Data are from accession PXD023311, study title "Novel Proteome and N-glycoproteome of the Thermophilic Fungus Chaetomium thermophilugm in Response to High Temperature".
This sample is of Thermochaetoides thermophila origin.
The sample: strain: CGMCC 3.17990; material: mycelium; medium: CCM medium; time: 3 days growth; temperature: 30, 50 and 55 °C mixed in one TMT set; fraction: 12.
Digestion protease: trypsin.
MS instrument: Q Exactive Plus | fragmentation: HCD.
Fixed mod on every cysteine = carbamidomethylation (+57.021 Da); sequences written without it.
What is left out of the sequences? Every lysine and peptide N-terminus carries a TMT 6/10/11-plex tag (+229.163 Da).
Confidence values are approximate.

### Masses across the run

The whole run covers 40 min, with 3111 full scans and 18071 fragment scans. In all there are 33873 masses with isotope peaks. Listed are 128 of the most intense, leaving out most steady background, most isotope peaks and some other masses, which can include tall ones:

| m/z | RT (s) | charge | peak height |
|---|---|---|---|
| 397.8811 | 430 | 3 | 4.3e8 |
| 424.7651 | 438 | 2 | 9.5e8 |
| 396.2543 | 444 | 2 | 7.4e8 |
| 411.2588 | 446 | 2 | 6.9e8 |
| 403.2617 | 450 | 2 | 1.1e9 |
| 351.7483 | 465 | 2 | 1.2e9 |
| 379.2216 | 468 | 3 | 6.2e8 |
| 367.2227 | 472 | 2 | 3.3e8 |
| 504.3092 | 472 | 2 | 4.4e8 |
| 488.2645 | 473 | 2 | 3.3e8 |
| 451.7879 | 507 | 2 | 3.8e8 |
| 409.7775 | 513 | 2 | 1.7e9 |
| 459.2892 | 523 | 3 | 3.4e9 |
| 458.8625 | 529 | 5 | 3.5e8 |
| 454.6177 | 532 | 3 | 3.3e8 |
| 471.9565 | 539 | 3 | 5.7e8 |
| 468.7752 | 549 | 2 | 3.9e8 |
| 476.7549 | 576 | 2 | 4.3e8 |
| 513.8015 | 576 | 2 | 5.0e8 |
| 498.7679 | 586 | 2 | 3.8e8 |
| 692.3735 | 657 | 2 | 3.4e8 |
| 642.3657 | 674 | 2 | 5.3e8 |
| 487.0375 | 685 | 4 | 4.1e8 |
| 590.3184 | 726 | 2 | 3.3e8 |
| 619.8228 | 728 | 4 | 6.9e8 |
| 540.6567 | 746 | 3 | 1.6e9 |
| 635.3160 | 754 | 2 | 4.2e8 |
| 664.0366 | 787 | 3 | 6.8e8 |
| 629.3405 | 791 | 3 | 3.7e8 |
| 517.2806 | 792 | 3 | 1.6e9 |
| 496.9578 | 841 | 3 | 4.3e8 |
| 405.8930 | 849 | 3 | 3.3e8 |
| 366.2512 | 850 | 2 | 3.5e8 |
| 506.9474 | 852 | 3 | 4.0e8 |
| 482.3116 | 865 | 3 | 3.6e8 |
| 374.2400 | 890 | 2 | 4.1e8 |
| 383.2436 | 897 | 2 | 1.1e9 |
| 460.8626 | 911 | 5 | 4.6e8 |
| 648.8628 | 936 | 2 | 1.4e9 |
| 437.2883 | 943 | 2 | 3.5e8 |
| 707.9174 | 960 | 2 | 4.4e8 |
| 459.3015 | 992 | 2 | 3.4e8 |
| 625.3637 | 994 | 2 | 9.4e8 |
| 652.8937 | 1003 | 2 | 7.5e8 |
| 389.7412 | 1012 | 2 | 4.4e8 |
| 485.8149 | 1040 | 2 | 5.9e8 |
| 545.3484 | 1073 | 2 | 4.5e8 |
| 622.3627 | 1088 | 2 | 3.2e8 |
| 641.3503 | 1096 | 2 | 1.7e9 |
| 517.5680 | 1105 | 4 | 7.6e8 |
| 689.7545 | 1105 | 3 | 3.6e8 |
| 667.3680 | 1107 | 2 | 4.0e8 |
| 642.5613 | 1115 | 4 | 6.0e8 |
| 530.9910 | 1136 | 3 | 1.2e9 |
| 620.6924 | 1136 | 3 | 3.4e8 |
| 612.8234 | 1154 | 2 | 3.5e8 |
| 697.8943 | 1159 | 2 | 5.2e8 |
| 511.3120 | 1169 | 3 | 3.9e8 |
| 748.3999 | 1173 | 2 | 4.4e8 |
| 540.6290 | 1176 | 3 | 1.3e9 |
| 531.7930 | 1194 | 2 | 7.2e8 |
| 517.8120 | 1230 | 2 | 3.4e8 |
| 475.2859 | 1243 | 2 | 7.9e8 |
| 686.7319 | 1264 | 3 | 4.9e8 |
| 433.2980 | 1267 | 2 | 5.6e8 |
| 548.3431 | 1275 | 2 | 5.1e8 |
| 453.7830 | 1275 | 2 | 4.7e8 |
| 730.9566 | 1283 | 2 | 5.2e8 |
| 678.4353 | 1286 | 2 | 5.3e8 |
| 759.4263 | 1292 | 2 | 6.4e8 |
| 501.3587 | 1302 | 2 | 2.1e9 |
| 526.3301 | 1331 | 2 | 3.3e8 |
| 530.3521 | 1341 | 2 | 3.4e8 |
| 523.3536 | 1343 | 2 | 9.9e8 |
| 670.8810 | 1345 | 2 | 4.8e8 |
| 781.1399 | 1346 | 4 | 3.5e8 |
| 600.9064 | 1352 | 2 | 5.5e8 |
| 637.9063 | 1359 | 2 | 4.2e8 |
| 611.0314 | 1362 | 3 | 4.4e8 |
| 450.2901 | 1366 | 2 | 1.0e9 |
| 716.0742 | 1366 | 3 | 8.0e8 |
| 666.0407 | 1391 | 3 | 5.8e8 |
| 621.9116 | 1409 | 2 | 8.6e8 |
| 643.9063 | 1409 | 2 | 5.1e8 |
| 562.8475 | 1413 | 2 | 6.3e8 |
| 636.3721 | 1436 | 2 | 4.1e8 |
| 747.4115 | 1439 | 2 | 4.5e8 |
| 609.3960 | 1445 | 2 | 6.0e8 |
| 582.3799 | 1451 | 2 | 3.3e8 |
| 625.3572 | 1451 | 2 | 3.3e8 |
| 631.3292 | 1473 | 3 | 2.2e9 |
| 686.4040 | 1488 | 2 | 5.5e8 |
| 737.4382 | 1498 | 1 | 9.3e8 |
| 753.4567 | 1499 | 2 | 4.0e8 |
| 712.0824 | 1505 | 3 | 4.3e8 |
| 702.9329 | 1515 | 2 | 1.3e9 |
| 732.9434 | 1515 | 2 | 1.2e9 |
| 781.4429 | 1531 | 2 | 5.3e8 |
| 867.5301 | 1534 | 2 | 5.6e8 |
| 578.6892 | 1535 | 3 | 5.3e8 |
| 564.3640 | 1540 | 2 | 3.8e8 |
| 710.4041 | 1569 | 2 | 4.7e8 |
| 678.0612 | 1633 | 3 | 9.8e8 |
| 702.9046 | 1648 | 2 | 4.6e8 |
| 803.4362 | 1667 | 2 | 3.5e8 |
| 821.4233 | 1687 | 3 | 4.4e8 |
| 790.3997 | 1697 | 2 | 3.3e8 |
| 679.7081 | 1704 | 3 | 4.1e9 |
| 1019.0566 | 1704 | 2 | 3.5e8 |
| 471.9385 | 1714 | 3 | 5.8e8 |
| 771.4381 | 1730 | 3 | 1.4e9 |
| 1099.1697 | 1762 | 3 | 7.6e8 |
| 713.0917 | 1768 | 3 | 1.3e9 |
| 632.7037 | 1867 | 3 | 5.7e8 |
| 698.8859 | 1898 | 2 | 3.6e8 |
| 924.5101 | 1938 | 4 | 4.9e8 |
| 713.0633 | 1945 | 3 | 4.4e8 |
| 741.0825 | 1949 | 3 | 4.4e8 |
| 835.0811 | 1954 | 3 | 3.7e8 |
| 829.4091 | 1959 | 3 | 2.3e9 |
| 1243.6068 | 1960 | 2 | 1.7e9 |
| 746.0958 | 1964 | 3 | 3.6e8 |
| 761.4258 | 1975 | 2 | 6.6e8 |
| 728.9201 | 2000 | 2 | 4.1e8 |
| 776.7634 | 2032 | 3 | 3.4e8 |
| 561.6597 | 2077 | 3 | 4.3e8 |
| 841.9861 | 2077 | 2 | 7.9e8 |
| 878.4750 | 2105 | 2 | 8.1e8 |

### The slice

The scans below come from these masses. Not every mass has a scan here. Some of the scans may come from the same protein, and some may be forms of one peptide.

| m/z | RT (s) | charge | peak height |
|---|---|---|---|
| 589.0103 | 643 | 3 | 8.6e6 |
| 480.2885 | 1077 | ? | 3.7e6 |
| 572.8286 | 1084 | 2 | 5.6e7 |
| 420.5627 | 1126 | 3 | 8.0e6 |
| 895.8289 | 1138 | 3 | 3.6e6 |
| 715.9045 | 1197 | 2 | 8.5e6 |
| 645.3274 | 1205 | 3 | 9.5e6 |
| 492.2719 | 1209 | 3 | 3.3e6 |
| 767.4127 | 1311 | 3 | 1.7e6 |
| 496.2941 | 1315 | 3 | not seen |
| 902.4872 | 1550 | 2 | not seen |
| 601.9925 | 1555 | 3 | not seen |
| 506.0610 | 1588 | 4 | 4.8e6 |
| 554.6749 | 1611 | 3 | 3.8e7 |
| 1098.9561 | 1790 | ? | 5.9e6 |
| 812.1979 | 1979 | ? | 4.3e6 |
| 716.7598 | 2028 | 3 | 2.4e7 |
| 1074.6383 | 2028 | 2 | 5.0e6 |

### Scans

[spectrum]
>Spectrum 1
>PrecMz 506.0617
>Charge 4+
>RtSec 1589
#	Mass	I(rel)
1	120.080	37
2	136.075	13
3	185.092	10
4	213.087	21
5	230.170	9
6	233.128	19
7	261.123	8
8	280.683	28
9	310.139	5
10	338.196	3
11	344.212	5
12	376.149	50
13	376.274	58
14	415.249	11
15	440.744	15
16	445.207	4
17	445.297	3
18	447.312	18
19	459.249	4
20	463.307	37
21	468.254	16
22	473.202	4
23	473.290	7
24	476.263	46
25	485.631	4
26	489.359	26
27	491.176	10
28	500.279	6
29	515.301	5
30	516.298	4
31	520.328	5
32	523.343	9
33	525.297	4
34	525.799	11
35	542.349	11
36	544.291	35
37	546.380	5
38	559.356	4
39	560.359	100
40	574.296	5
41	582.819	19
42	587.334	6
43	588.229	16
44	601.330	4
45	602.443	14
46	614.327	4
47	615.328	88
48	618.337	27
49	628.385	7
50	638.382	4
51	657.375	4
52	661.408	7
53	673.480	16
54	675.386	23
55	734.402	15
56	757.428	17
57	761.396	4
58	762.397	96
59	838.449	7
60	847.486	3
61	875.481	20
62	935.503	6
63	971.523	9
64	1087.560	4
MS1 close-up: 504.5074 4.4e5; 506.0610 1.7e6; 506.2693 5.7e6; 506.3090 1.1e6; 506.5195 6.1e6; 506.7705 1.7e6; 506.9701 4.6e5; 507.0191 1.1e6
Peak assignments: 376.27 y1, 476.26 b8++, 618.34 b11++, 489.36 y2, 582.82 b10++, 673.48 y4, 440.74 b7++, 602.44 y3, 525.80 b9++, 230.17 whole tag, 525.30 b3, 638.38 b4
Candidate peptides:
- SHAIAGNAVNALALIK: very high
From: Signal recognition particle subunit SRP68 (CTHT_0033730, G0S5V2, Chaetomium thermophilum)
Likely interfering peptide: NAEAFIPDPYDPSK [z=4] - 415.25 b2, 463.31 y2, 544.29 b3, 560.36 y3, 615.33 b4, 675.39 y4, 762.40 b5, 838.45 y5, 875.48 b6, 935.50 y6, 1087.56 b8

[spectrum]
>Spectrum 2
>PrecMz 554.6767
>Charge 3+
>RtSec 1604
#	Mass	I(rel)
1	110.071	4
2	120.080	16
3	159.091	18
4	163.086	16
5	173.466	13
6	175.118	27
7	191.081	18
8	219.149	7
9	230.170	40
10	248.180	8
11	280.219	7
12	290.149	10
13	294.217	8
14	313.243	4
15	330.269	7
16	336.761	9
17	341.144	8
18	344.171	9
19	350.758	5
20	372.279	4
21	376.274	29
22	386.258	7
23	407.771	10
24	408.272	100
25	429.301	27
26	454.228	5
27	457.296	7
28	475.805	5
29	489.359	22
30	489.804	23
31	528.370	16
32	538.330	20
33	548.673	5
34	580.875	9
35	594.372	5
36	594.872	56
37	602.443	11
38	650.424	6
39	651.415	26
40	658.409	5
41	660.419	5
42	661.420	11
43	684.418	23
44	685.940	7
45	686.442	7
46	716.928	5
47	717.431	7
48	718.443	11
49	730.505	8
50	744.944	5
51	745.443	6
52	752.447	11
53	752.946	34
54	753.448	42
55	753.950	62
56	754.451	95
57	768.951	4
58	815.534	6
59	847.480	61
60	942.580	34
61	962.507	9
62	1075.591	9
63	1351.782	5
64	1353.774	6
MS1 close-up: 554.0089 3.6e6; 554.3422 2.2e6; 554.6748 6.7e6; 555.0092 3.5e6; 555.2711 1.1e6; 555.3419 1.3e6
Peak assignments: 408.27 b3++, 847.48 y6, 594.87 b6++, 230.17 whole tag, 175.12 y1, 651.42 b7++, 489.80 b4++, 684.42 y5, 538.33 b5++, 159.09 immonium W, 962.51 y7, 344.17 y2-NH3, 1075.59 y8, 294.22 b1++, 815.53 b3, 350.76 b2++, 548.67 prec-H2O+++
Candidate peptides:
- KIDYPLIWR: very high
From: Uncharacterized protein (CTHT_0070380, G0SHK7, Chaetomium thermophilum)

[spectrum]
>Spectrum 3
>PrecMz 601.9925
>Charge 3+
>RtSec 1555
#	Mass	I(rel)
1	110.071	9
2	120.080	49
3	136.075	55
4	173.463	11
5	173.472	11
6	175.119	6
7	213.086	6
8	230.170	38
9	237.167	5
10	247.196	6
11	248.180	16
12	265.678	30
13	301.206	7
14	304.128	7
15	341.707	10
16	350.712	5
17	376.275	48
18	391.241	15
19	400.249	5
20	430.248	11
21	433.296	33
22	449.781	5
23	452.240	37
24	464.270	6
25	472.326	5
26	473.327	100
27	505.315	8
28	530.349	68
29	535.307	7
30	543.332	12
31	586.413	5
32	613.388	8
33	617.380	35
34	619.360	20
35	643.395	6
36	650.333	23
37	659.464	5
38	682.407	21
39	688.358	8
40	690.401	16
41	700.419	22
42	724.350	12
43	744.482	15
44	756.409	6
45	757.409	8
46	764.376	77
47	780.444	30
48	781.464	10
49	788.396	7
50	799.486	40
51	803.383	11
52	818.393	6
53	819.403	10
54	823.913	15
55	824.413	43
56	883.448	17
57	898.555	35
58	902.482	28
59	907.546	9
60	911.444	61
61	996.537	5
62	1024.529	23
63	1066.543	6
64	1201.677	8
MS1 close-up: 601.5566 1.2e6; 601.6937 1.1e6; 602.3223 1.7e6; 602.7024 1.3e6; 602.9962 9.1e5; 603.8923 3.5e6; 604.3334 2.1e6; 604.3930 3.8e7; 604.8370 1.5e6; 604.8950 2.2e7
Peak assignments: 764.38 b5, 530.35 y3, 911.44 b6, 136.08 immonium Y, 120.08 immonium F, 376.28 y1, 230.17 whole tag, 617.38 y4, 433.30 y2, 780.44 y5, 265.68 y3++, 902.48 prec++, 1024.53 b7, 650.33 b4, 883.45 a6, 301.21 b1, 535.31 b3, 464.27 b2, 996.54 a7
Candidate peptides:
- AYAN[+0.9840]NFLYSPGK: very high
From: NADH dehydrogenase [ubiquinone] iron-sulfur protein 4, mitochondrial (CTHT_0039340, G0S3Y7, Chaetomium thermophilum)

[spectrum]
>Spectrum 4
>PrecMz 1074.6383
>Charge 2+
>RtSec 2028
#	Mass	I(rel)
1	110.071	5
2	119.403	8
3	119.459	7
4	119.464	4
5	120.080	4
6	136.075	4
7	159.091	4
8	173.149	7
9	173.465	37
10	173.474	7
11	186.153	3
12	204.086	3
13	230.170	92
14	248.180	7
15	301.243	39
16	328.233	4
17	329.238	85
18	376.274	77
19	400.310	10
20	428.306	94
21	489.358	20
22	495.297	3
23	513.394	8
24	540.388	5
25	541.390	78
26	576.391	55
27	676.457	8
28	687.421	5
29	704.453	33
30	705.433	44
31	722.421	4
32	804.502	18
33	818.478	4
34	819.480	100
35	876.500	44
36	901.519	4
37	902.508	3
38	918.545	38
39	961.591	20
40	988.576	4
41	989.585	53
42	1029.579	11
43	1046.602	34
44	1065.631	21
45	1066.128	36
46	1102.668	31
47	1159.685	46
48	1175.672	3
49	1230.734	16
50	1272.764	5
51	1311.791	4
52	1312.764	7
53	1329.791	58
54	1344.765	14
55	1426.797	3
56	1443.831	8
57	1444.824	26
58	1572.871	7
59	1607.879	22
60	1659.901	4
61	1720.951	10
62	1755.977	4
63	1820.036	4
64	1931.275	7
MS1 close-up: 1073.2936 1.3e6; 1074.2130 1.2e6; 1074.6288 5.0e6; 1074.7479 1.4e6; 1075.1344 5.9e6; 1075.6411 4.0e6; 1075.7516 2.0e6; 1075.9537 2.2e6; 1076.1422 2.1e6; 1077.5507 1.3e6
Peak assignments: 819.48 b5, 428.31 b2, 230.17 whole tag, 329.24 b1, 541.39 b3, 376.27 y1, 1329.79 y10, 576.39 y3, 989.59 b7, 1159.69 y8, 876.50 b6, 705.43 y4, 301.24 a1, 918.55 y6, 1066.13 prec-NH3++, 1046.60 y7, 704.45 b4, 1102.67 b8, 1444.82 y11, 1607.88 y12, 1065.63 prec-H2O++, 489.36 y2, 961.59 a7, 804.50 y5, 1230.73 b9, 1344.77 b10, 1029.58 y7-NH3, 400.31 a2, 1720.95 y13, 513.39 a3, 676.46 a4, 1443.83 b11, 1312.76 y10-NH3, 1572.87 b12, 1272.76 y9, 687.42 y4-H2O, 1820.04 y14, 136.08 immonium Y, 1311.79 y10-H2O, 901.52 y6-NH3, 1755.98 b14-NH3, 1659.90 b13
Candidate peptides:
- VVLYDGILQNVESIK: very high
From: Signal recognition particle subunit SRP68 (CTHT_0033730, G0S5V2, Chaetomium thermophilum)

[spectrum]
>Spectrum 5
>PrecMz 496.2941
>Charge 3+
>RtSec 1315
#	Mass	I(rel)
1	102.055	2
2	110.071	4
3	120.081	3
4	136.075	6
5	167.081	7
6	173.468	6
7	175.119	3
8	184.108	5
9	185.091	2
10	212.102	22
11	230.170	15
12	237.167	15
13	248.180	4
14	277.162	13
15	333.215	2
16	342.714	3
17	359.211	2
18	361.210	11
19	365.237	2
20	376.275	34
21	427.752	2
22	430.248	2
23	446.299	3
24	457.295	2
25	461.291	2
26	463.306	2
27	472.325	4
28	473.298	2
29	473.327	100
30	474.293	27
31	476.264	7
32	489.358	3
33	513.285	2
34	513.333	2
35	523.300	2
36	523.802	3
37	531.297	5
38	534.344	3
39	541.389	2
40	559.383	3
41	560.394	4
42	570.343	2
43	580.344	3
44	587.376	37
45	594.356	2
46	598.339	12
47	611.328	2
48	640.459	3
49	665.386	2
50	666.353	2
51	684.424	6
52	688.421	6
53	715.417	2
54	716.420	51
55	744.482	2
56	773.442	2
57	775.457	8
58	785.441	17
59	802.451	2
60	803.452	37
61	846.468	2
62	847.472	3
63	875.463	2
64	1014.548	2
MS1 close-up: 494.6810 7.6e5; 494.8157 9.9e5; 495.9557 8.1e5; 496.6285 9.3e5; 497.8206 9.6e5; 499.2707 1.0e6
Peak assignments: 473.33 y2, 716.42 b4, 803.45 b5, 587.38 b3, 376.28 y1, 474.29 b2, 212.10 int PN, 785.44 b5-H2O, 237.17 y2++, 230.17 whole tag, 361.21 b1, 775.46 a5, 167.08 int SP-H2O, 684.42 y4, 688.42 a4, 184.11 int PN-CO, 446.30 a2, 342.71 y4++, 559.38 a3, 333.22 a1, 570.34 y3-NH3, 1014.55 b7, 102.06 immonium E, 185.09 int SP
Candidate peptides:
- MLLESPNPK: very high
From: Ubiquitin-conjugating enzyme E2 2 (CTHT_0068810, G0SH59, Chaetomium thermophilum)

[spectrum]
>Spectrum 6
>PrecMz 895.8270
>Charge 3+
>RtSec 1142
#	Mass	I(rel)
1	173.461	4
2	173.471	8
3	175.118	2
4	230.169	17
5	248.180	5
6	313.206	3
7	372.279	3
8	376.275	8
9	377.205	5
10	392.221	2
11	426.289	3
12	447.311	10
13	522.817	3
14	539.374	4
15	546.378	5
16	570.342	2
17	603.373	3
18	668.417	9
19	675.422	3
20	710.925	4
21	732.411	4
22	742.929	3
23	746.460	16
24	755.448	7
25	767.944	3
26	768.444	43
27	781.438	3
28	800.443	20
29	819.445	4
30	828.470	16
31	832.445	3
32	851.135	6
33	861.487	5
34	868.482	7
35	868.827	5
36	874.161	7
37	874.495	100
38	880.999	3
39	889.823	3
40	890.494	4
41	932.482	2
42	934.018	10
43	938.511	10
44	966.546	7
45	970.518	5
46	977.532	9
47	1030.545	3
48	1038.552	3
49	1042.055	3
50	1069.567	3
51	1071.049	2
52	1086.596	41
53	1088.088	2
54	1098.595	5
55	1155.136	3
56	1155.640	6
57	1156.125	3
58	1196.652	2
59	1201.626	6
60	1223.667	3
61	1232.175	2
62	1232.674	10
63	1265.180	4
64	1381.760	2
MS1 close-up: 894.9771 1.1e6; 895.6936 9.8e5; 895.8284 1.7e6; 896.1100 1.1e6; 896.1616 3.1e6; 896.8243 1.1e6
Peak assignments: 874.50 prec-CH4SO+++, 1086.60 y8, 800.44 b10++, 230.17 whole tag, 828.47 y11++, 746.46 y5, 447.31 y2, 934.02 y13++, 668.42 b4-CH4SO, 977.53 y14++, 376.28 y1, 755.45 b5-CH4SO, 966.55 b7-CH4SO, 1201.63 y9, 1155.64 y17++ isotope, 861.49 y6, 546.38 y3, 970.52 b13++, 377.21 b1, 1098.60 y16++, 732.41 b4, 539.37 b3-CH4SO, 819.45 b5, 675.42 y4, 426.29 b2-CH4SO, 1042.06 y15++, 889.82 prec-H2O+++, 781.44 int PNPKD, 742.93 b9++, 1155.14 y17++, 603.37 b3, 1030.55 b7, 1069.57 y8-NH3, 570.34 int PKD
Candidate peptides:
- M[+15.9949]LLESPNPKDPQDAEVAK: very high
From: Ubiquitin-conjugating enzyme E2 2 (CTHT_0068810, G0SH59, Chaetomium thermophilum)

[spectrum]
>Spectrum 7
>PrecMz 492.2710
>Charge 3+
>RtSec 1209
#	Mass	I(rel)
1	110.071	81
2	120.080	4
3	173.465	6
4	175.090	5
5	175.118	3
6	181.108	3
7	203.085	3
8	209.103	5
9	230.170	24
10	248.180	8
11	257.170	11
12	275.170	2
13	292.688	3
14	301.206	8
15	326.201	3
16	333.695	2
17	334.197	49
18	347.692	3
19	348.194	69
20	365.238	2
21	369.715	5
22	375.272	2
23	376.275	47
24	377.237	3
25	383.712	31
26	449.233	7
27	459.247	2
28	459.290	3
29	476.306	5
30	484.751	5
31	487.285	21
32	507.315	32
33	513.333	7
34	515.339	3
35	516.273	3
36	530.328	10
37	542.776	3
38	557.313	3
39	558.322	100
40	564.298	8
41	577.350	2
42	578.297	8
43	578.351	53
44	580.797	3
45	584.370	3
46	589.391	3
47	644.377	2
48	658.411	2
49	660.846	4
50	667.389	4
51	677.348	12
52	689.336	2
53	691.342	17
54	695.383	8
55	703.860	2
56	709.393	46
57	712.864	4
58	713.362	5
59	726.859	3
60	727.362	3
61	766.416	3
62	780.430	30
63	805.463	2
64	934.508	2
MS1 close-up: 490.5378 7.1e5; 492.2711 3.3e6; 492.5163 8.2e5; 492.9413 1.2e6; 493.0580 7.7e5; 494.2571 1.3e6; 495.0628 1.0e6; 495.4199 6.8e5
Peak assignments: 558.32 b3, 110.07 immonium H, 348.19 b4++, 578.35 y3, 376.28 y1, 709.39 y4, 507.32 y2, 383.71 b5++, 780.43 y5, 230.17 whole tag, 487.29 b2, 530.33 a3, 695.38 b4, 301.21 b1, 449.23 b6++, 209.10 int AH, 484.75 b7++, 175.09 int AM-CO, 667.39 a4, 203.09 int AM, 766.42 b5, 459.29 a2, 181.11 int AH-CO, 459.25 y6++
Candidate peptides:
- AWAHAMAMK: very high
From: Signal recognition particle subunit SRP68 (CTHT_0033730, G0S5V2, Chaetomium thermophilum)

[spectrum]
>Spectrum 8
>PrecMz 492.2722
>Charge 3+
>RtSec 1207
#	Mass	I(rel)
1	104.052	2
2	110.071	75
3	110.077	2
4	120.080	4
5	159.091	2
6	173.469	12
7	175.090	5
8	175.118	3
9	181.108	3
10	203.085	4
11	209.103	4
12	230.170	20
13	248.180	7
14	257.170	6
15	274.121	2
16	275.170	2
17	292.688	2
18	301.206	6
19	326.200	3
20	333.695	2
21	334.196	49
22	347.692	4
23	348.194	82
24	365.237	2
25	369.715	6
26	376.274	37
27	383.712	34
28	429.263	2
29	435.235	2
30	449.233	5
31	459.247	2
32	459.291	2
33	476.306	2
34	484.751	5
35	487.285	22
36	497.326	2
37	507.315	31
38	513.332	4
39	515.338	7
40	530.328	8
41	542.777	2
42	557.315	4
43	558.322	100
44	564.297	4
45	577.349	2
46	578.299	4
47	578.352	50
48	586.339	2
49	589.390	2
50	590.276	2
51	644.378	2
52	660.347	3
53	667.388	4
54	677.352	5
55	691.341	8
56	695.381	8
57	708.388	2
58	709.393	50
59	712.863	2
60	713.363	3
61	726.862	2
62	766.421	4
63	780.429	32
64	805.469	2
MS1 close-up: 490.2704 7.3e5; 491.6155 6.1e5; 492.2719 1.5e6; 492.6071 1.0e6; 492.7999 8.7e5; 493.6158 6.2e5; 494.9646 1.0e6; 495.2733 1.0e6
Same precursor as scan 7 and at about the same time. The peaks in common include scan 7's b6++, b7++, y1, y2, y3, y4, y5 and y6++.
Peak assignments: 558.32 b3, 348.19 b4++, 110.07 immonium H, 578.35 y3, 709.39 y4, 376.27 y1, 383.71 b5++, 780.43 y5, 507.32 y2, 487.29 b2, 230.17 whole tag, 530.33 a3, 695.38 b4, 301.21 b1, 449.23 b6++, 484.75 b7++, 175.09 int AM-CO, 209.10 int AH, 667.39 a4, 203.09 int AM, 766.42 b5, 181.11 int AH-CO, 459.29 a2, 459.25 y6++, 104.05 immonium M, 159.09 immonium W, 274.12 int AMA
Candidate peptides:
- AWAHAMAMK: very high
From: Signal recognition particle subunit SRP68 (CTHT_0033730, G0S5V2, Chaetomium thermophilum)

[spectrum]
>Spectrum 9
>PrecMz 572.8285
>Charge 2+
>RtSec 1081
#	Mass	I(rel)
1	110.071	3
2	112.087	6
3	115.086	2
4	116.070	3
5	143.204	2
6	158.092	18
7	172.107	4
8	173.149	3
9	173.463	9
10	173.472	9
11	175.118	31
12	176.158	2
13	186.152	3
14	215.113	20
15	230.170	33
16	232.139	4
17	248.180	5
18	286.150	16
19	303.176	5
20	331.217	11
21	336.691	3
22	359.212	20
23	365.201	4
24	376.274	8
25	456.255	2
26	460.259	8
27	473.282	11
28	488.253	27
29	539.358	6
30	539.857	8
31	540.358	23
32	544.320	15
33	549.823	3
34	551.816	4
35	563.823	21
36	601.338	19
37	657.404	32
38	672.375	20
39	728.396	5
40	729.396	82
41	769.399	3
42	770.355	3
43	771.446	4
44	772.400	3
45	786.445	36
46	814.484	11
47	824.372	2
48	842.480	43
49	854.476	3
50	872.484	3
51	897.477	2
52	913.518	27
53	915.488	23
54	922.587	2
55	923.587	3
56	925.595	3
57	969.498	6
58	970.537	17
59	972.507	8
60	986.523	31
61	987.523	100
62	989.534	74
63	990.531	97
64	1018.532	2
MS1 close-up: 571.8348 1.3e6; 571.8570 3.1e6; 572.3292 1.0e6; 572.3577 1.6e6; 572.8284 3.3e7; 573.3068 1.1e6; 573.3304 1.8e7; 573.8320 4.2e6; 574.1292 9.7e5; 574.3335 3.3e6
Peak assignments: 729.40 b5, 842.48 b6, 786.45 y8, 230.17 whole tag, 657.40 y7, 175.12 y1, 488.25 b2, 913.52 b7, 563.82 prec-H2O++, 215.11 y2-NH3, 359.21 b1, 672.38 b4, 601.34 b3, 158.09 y1-NH3, 970.54 b8, 286.15 y3-NH3, 544.32 y6, 814.48 a6, 473.28 y5, 331.22 a1, 460.26 a2, 112.09 immonium R-NH3, 303.18 y3, 232.14 y2, 456.26 y5-NH3
Candidate peptides:
- EELAGLAGR: very high
From: Protein YIP (CTHT_0029930, G0S8H8, Chaetomium thermophilum)

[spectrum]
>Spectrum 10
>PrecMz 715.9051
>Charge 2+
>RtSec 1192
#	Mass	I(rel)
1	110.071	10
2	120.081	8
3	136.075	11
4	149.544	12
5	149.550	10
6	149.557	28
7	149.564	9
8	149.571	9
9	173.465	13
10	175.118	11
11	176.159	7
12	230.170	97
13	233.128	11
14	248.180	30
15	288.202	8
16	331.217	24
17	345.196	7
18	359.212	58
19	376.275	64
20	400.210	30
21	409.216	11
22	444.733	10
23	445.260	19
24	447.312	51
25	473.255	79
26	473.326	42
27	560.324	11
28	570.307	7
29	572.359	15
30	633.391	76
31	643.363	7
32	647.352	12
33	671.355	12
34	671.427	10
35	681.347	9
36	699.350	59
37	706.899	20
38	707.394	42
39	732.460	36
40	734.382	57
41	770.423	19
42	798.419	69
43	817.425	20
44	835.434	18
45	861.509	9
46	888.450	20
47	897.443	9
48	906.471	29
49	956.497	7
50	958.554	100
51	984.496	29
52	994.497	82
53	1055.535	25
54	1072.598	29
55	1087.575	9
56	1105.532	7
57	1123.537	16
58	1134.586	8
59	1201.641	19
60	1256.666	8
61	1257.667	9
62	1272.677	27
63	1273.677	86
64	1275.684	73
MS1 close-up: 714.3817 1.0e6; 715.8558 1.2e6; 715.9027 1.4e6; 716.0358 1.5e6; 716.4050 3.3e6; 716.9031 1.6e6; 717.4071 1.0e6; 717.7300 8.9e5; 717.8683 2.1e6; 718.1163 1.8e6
Peak assignments: 958.55 y6, 230.17 whole tag, 473.26 b2, 633.39 y3, 798.42 b5, 376.28 y1, 699.35 b4, 359.21 b1, 447.31 y2, 707.39 prec-NH3++, 732.46 y4, 1072.60 y7, 984.50 b6, 1055.54 b7, 331.22 a1, 706.90 prec-H2O++, 445.26 a2, 770.42 a5, 671.36 a4, 861.51 y5, 956.50 a6, 570.31 b3
Candidate peptides:
- ENPEVWAK: very high
From: Zinc finger domain-containing protein (CTHT_0005220, G0RY32, Chaetomium thermophilum)

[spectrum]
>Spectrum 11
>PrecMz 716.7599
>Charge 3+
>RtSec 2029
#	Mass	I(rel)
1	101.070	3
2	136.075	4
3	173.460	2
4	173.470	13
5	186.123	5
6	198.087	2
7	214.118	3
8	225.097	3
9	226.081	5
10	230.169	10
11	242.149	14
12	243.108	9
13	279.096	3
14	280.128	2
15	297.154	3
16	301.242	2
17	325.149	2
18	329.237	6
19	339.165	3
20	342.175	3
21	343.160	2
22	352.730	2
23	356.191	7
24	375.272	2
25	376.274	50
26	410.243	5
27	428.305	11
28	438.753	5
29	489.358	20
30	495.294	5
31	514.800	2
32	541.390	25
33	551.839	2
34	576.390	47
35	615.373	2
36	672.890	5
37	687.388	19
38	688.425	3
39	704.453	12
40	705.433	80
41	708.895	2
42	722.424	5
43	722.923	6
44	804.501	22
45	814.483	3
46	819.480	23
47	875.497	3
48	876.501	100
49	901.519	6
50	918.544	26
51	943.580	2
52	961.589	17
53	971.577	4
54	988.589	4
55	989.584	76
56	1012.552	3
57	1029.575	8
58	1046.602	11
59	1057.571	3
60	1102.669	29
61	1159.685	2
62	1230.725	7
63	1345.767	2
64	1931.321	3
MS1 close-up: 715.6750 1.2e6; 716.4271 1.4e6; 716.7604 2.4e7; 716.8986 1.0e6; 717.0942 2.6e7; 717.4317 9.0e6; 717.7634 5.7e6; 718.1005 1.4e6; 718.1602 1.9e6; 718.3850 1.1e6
Same neutral mass as scan 4, at another charge and at about the same time. Shared peaks include that scan's y1, y2, y3, y4, y5, y6, y7 and y8.
Peak assignments: 876.50 b6, 705.43 y4, 989.58 b7, 376.27 y1, 576.39 y3, 1102.67 b8, 918.54 y6, 541.39 b3, 819.48 b5, 804.50 y5, 489.36 y2, 961.59 a7, 242.15 int LQ, 704.45 b4, 428.31 b2, 1046.60 y7, 230.17 whole tag, 243.11 int QN, 1029.58 y7-NH3, 356.19 int LQN, 1230.73 b9, 329.24 b1, 901.52 y6-NH3, 186.12 int NV-CO, 971.58 b7-H2O, 136.08 immonium Y, 214.12 int NV, 342.18 int QNV, 279.10 int YD, 101.07 immonium Q, 514.80 y7-H2O++, 325.15 int NVE-H2O, 301.24 a1, 1159.69 y8, 343.16 int NVE
Candidate peptides:
- VVLYDGILQNVESIK: very high
From: Signal recognition particle subunit SRP68 (CTHT_0033730, G0S5V2, Chaetomium thermophilum)

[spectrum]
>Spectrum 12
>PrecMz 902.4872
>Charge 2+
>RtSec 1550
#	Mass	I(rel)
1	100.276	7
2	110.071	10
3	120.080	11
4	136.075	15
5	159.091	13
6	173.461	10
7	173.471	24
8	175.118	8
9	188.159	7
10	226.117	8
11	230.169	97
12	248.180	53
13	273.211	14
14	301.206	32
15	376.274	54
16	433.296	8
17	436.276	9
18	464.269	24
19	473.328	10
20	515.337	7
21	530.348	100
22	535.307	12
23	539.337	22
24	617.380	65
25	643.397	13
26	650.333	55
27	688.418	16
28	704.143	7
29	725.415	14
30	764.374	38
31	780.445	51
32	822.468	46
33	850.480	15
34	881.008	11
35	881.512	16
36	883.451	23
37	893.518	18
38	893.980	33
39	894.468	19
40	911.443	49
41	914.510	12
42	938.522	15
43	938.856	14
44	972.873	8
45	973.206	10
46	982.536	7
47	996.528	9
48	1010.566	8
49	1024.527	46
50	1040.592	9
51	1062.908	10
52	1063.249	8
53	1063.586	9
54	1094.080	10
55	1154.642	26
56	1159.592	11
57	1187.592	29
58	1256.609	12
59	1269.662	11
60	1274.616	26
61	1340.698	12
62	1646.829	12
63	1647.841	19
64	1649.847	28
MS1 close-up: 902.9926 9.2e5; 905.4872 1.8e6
Same neutral mass as scan 3, in a different charge state and at about the same time. The peaks in common include scan 3's b5, b6, b7, y1, y2, y3, y4 and y5.
Peak assignments: 530.35 y3, 230.17 whole tag, 617.38 y4, 650.33 b4, 376.27 y1, 780.45 y5, 911.44 b6, 1024.53 b7, 764.37 b5, 893.98 prec-NH3++, 301.21 b1, 1187.59 b8, 1274.62 b9, 1154.64 y8, 464.27 b2, 883.45 a6, 893.52 y6, 136.08 immonium Y, 273.21 a1, 535.31 b3, 1256.61 b9-H2O, 1340.70 y10, 120.08 immonium F, 1269.66 y9, 1159.59 a8, 1040.59 y7, 996.53 a7, 436.28 a2, 433.30 y2
Candidate peptides:
- AYAN[+0.9840]NFLYSPGK: very high
From: NADH dehydrogenase [ubiquinone] iron-sulfur protein 4, mitochondrial (CTHT_0039340, G0S3Y7, Chaetomium thermophilum)

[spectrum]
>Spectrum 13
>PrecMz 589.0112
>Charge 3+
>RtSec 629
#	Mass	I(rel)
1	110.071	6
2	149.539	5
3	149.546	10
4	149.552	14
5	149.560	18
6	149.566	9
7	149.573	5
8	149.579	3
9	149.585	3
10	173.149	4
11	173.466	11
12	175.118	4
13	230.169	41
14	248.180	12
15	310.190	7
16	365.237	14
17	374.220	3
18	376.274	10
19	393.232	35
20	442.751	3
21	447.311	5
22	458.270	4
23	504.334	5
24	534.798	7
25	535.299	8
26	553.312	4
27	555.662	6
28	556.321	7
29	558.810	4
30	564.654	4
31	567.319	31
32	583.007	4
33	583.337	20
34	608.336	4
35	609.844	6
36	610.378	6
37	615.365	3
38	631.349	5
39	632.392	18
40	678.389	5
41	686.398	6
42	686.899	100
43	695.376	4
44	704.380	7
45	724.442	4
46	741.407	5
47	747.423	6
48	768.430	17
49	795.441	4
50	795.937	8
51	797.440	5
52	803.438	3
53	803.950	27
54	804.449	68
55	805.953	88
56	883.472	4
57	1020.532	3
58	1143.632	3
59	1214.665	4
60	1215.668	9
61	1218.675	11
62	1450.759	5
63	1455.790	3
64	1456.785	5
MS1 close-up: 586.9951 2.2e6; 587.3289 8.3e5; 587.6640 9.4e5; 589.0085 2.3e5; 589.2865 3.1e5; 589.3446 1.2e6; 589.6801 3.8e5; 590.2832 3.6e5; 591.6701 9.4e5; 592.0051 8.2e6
Peak assignments: 686.90 y8++, 230.17 whole tag, 393.23 b1, 567.32 b6++, 583.34 prec-NH3+++, 632.39 y3, 365.24 a1, 376.27 y1, 747.42 y4, 678.39 y8-NH3++, 741.41 int PGNKD, 631.35 b7++, 504.33 y2, 458.27 y8+++, 558.81 b6-NH3++, 583.01 prec-H2O+++, 695.38 b8++, 615.37 y3-NH3
Candidate peptides:
- YPGNKDQQK: very high
From: Tyrosine--tRNA ligase (CTHT_0045260, G0S9B8, Chaetomium thermophilum)

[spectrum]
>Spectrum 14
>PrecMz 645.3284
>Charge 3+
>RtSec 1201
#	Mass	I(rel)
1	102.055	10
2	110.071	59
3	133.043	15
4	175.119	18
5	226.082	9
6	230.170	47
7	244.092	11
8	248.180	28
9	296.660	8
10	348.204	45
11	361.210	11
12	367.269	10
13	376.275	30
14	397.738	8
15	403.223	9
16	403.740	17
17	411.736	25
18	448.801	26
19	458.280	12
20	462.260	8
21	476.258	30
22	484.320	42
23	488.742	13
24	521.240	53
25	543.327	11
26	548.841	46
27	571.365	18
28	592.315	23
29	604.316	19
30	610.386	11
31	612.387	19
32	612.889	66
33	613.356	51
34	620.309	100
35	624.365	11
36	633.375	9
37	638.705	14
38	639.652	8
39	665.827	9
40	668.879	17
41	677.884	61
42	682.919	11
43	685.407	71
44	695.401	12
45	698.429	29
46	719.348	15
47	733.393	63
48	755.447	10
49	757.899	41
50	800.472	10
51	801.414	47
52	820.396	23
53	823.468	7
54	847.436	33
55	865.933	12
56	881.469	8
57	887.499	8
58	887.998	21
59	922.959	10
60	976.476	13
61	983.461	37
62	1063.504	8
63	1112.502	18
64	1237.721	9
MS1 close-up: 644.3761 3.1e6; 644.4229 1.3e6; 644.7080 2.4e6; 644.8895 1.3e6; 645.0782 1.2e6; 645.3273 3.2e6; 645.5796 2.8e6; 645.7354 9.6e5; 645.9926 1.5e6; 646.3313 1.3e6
Peak assignments: 685.41 b4, 110.07 immonium H, 230.17 whole tag, 983.46 y8, 476.26 b6++, 411.74 b5++, 820.40 y7, 604.32 y5, 175.12 y1, 1112.50 y9, 571.37 b3, 719.35 y6, 458.28 b2, 102.06 immonium E, 403.22 b5-NH3++, 665.83 b9++, 639.65 prec-NH3+++
Candidate peptides:
- DLINHEYTDMAINR: high
From: Phosphoglycolate phosphatase-like protein (CTHT_0051080, G0SDA5, Chaetomium thermophilum)

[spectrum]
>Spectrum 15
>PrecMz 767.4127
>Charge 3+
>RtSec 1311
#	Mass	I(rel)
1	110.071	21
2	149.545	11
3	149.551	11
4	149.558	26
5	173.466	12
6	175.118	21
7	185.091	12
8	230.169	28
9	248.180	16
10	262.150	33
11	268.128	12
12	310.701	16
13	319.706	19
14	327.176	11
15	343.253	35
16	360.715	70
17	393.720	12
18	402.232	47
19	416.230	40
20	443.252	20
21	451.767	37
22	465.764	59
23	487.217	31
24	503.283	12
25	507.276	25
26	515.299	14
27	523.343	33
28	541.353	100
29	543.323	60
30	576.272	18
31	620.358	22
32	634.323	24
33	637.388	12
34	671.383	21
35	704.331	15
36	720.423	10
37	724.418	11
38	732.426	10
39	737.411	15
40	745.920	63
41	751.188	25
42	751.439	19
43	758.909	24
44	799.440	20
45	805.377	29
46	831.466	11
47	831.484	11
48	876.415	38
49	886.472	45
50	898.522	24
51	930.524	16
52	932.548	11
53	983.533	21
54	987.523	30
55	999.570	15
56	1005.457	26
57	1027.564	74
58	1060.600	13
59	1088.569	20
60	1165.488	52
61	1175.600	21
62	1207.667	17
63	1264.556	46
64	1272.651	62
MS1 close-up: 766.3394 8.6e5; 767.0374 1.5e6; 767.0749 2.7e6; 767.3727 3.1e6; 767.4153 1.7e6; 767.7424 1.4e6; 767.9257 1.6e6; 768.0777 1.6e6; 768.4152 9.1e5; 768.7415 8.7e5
Peak assignments: 541.35 b3, 1027.56 b7, 1272.65 y12, 543.32 y5, 886.47 y8, 343.25 b1, 523.34 b3-H2O, 487.22 int PPYE, 987.52 y9, 230.17 whole tag, 898.52 b6, 671.38 y6, 175.12 y1, 1175.60 y11, 1088.57 y10, 799.44 y7, 999.57 a7
Candidate peptides:
- LPTPPYEPSTTSQQPLSAR picked at isotope +1: very high
From: Signal recognition particle subunit SRP68 (CTHT_0033730, G0S5V2, Chaetomium thermophilum)

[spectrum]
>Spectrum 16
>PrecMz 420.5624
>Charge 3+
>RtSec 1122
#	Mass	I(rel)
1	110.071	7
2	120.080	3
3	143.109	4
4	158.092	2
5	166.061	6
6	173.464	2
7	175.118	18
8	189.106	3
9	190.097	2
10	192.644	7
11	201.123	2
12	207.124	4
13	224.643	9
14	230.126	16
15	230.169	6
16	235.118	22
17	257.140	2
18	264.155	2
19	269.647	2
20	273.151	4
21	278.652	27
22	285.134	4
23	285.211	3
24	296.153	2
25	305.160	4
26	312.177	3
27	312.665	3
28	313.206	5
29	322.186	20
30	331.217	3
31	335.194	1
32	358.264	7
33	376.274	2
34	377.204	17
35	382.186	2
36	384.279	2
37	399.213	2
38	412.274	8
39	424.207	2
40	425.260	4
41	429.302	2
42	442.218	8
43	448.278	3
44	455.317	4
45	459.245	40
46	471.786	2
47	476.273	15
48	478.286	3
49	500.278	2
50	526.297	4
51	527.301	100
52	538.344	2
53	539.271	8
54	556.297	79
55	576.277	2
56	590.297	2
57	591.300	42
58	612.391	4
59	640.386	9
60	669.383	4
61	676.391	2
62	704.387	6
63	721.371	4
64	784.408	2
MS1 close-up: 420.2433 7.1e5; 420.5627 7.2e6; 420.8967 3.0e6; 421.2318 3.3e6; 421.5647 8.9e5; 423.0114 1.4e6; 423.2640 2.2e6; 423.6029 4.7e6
Peak assignments: 527.30 b3-CH4SO, 556.30 y4, 591.30 b3, 459.25 y3, 278.65 y4++, 235.12 int PH, 322.19 y2, 175.12 y1, 377.20 b1, 230.13 y3++, 476.27 b2, 640.39 b4-CH4SO, 442.22 y3-NH3, 539.27 y4-NH3, 412.27 b2-CH4SO, 110.07 immonium H, 230.17 whole tag, 704.39 b4, 285.13 int HF, 669.38 y5, 305.16 y2-NH3, 207.12 int PH-CO, 120.08 immonium F, 448.28 a2, 382.19 int PHF, 257.14 int HF-CO, 158.09 y1-NH3, 784.41 y6, 676.39 a4, 335.19 y5++
Candidate peptides:
- M[+15.9949]VDIPHFR: very high
From: Zinc finger domain-containing protein (CTHT_0005220, G0RY32, Chaetomium thermophilum)

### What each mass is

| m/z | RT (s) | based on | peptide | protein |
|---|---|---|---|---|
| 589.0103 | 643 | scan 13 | YPGNKDQQK | Tyrosine--tRNA ligase (G0S9B8) |
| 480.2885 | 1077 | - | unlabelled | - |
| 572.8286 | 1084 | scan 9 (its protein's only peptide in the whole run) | EELAGLAGR | Protein YIP (G0S8H8) (rests on one peptide) |
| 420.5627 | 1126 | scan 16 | M[+15.9949]VDIPHFR | Zinc finger domain-containing protein (G0RY32) |
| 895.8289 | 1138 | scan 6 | M[+15.9949]LLESPNPKDPQDAEVAK | Ubiquitin-conjugating enzyme E2 2 (G0SH59) |
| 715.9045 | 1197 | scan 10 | ENPEVWAK | Zinc finger domain-containing protein (G0RY32) |
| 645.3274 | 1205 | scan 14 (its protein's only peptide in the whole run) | DLINHEYTDMAINR | Phosphoglycolate phosphatase-like protein (G0SDA5) (rests on one peptide) |
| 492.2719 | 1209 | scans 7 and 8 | AWAHAMAMK | Signal recognition particle subunit SRP68 (G0S5V2) |
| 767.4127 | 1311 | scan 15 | LPTPPYEPSTTSQQPLSAR picked at isotope +1 | Signal recognition particle subunit SRP68 (G0S5V2) |
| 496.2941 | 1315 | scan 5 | MLLESPNPK | Ubiquitin-conjugating enzyme E2 2 (G0SH59) |
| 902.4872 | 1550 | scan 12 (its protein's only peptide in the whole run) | AYAN[+0.9840]NFLYSPGK | NADH dehydrogenase [ubiquinone] iron-sulfur protein 4, mitochondrial (G0S3Y7) (rests on one peptide) |
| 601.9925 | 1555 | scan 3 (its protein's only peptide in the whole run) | AYAN[+0.9840]NFLYSPGK | NADH dehydrogenase [ubiquinone] iron-sulfur protein 4, mitochondrial (G0S3Y7) (rests on one peptide) |
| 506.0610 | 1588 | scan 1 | SHAIAGNAVNALALIK | Signal recognition particle subunit SRP68 (G0S5V2) |
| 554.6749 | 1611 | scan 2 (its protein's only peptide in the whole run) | KIDYPLIWR | Uncharacterized protein (G0SHK7) (rests on one peptide) |
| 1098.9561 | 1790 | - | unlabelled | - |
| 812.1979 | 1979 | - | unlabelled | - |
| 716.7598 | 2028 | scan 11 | VVLYDGILQNVESIK | Signal recognition particle subunit SRP68 (G0S5V2) |
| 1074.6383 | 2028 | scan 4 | VVLYDGILQNVESIK | Signal recognition particle subunit SRP68 (G0S5V2) |

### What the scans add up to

- Scans 1, 4, 7, 8, 11 and 15: 4 peptides of Signal recognition particle subunit SRP68 (CTHT_0033730, G0S5V2, Chaetomium thermophilum). These scans cover residues 76-84, 402-416, 449-464 and 524-542 of its 628 residues.
- Scans 5 and 6: 2 peptides of Ubiquitin-conjugating enzyme E2 2 (CTHT_0068810, G0SH59, Chaetomium thermophilum). These scans cover residues 114-131 of its 235 residues.
- Scans 10 and 16: 2 peptides of Zinc finger domain-containing protein (CTHT_0005220, G0RY32, Chaetomium thermophilum). These scans cover residues 149-156 and 255-262 of its 468 residues.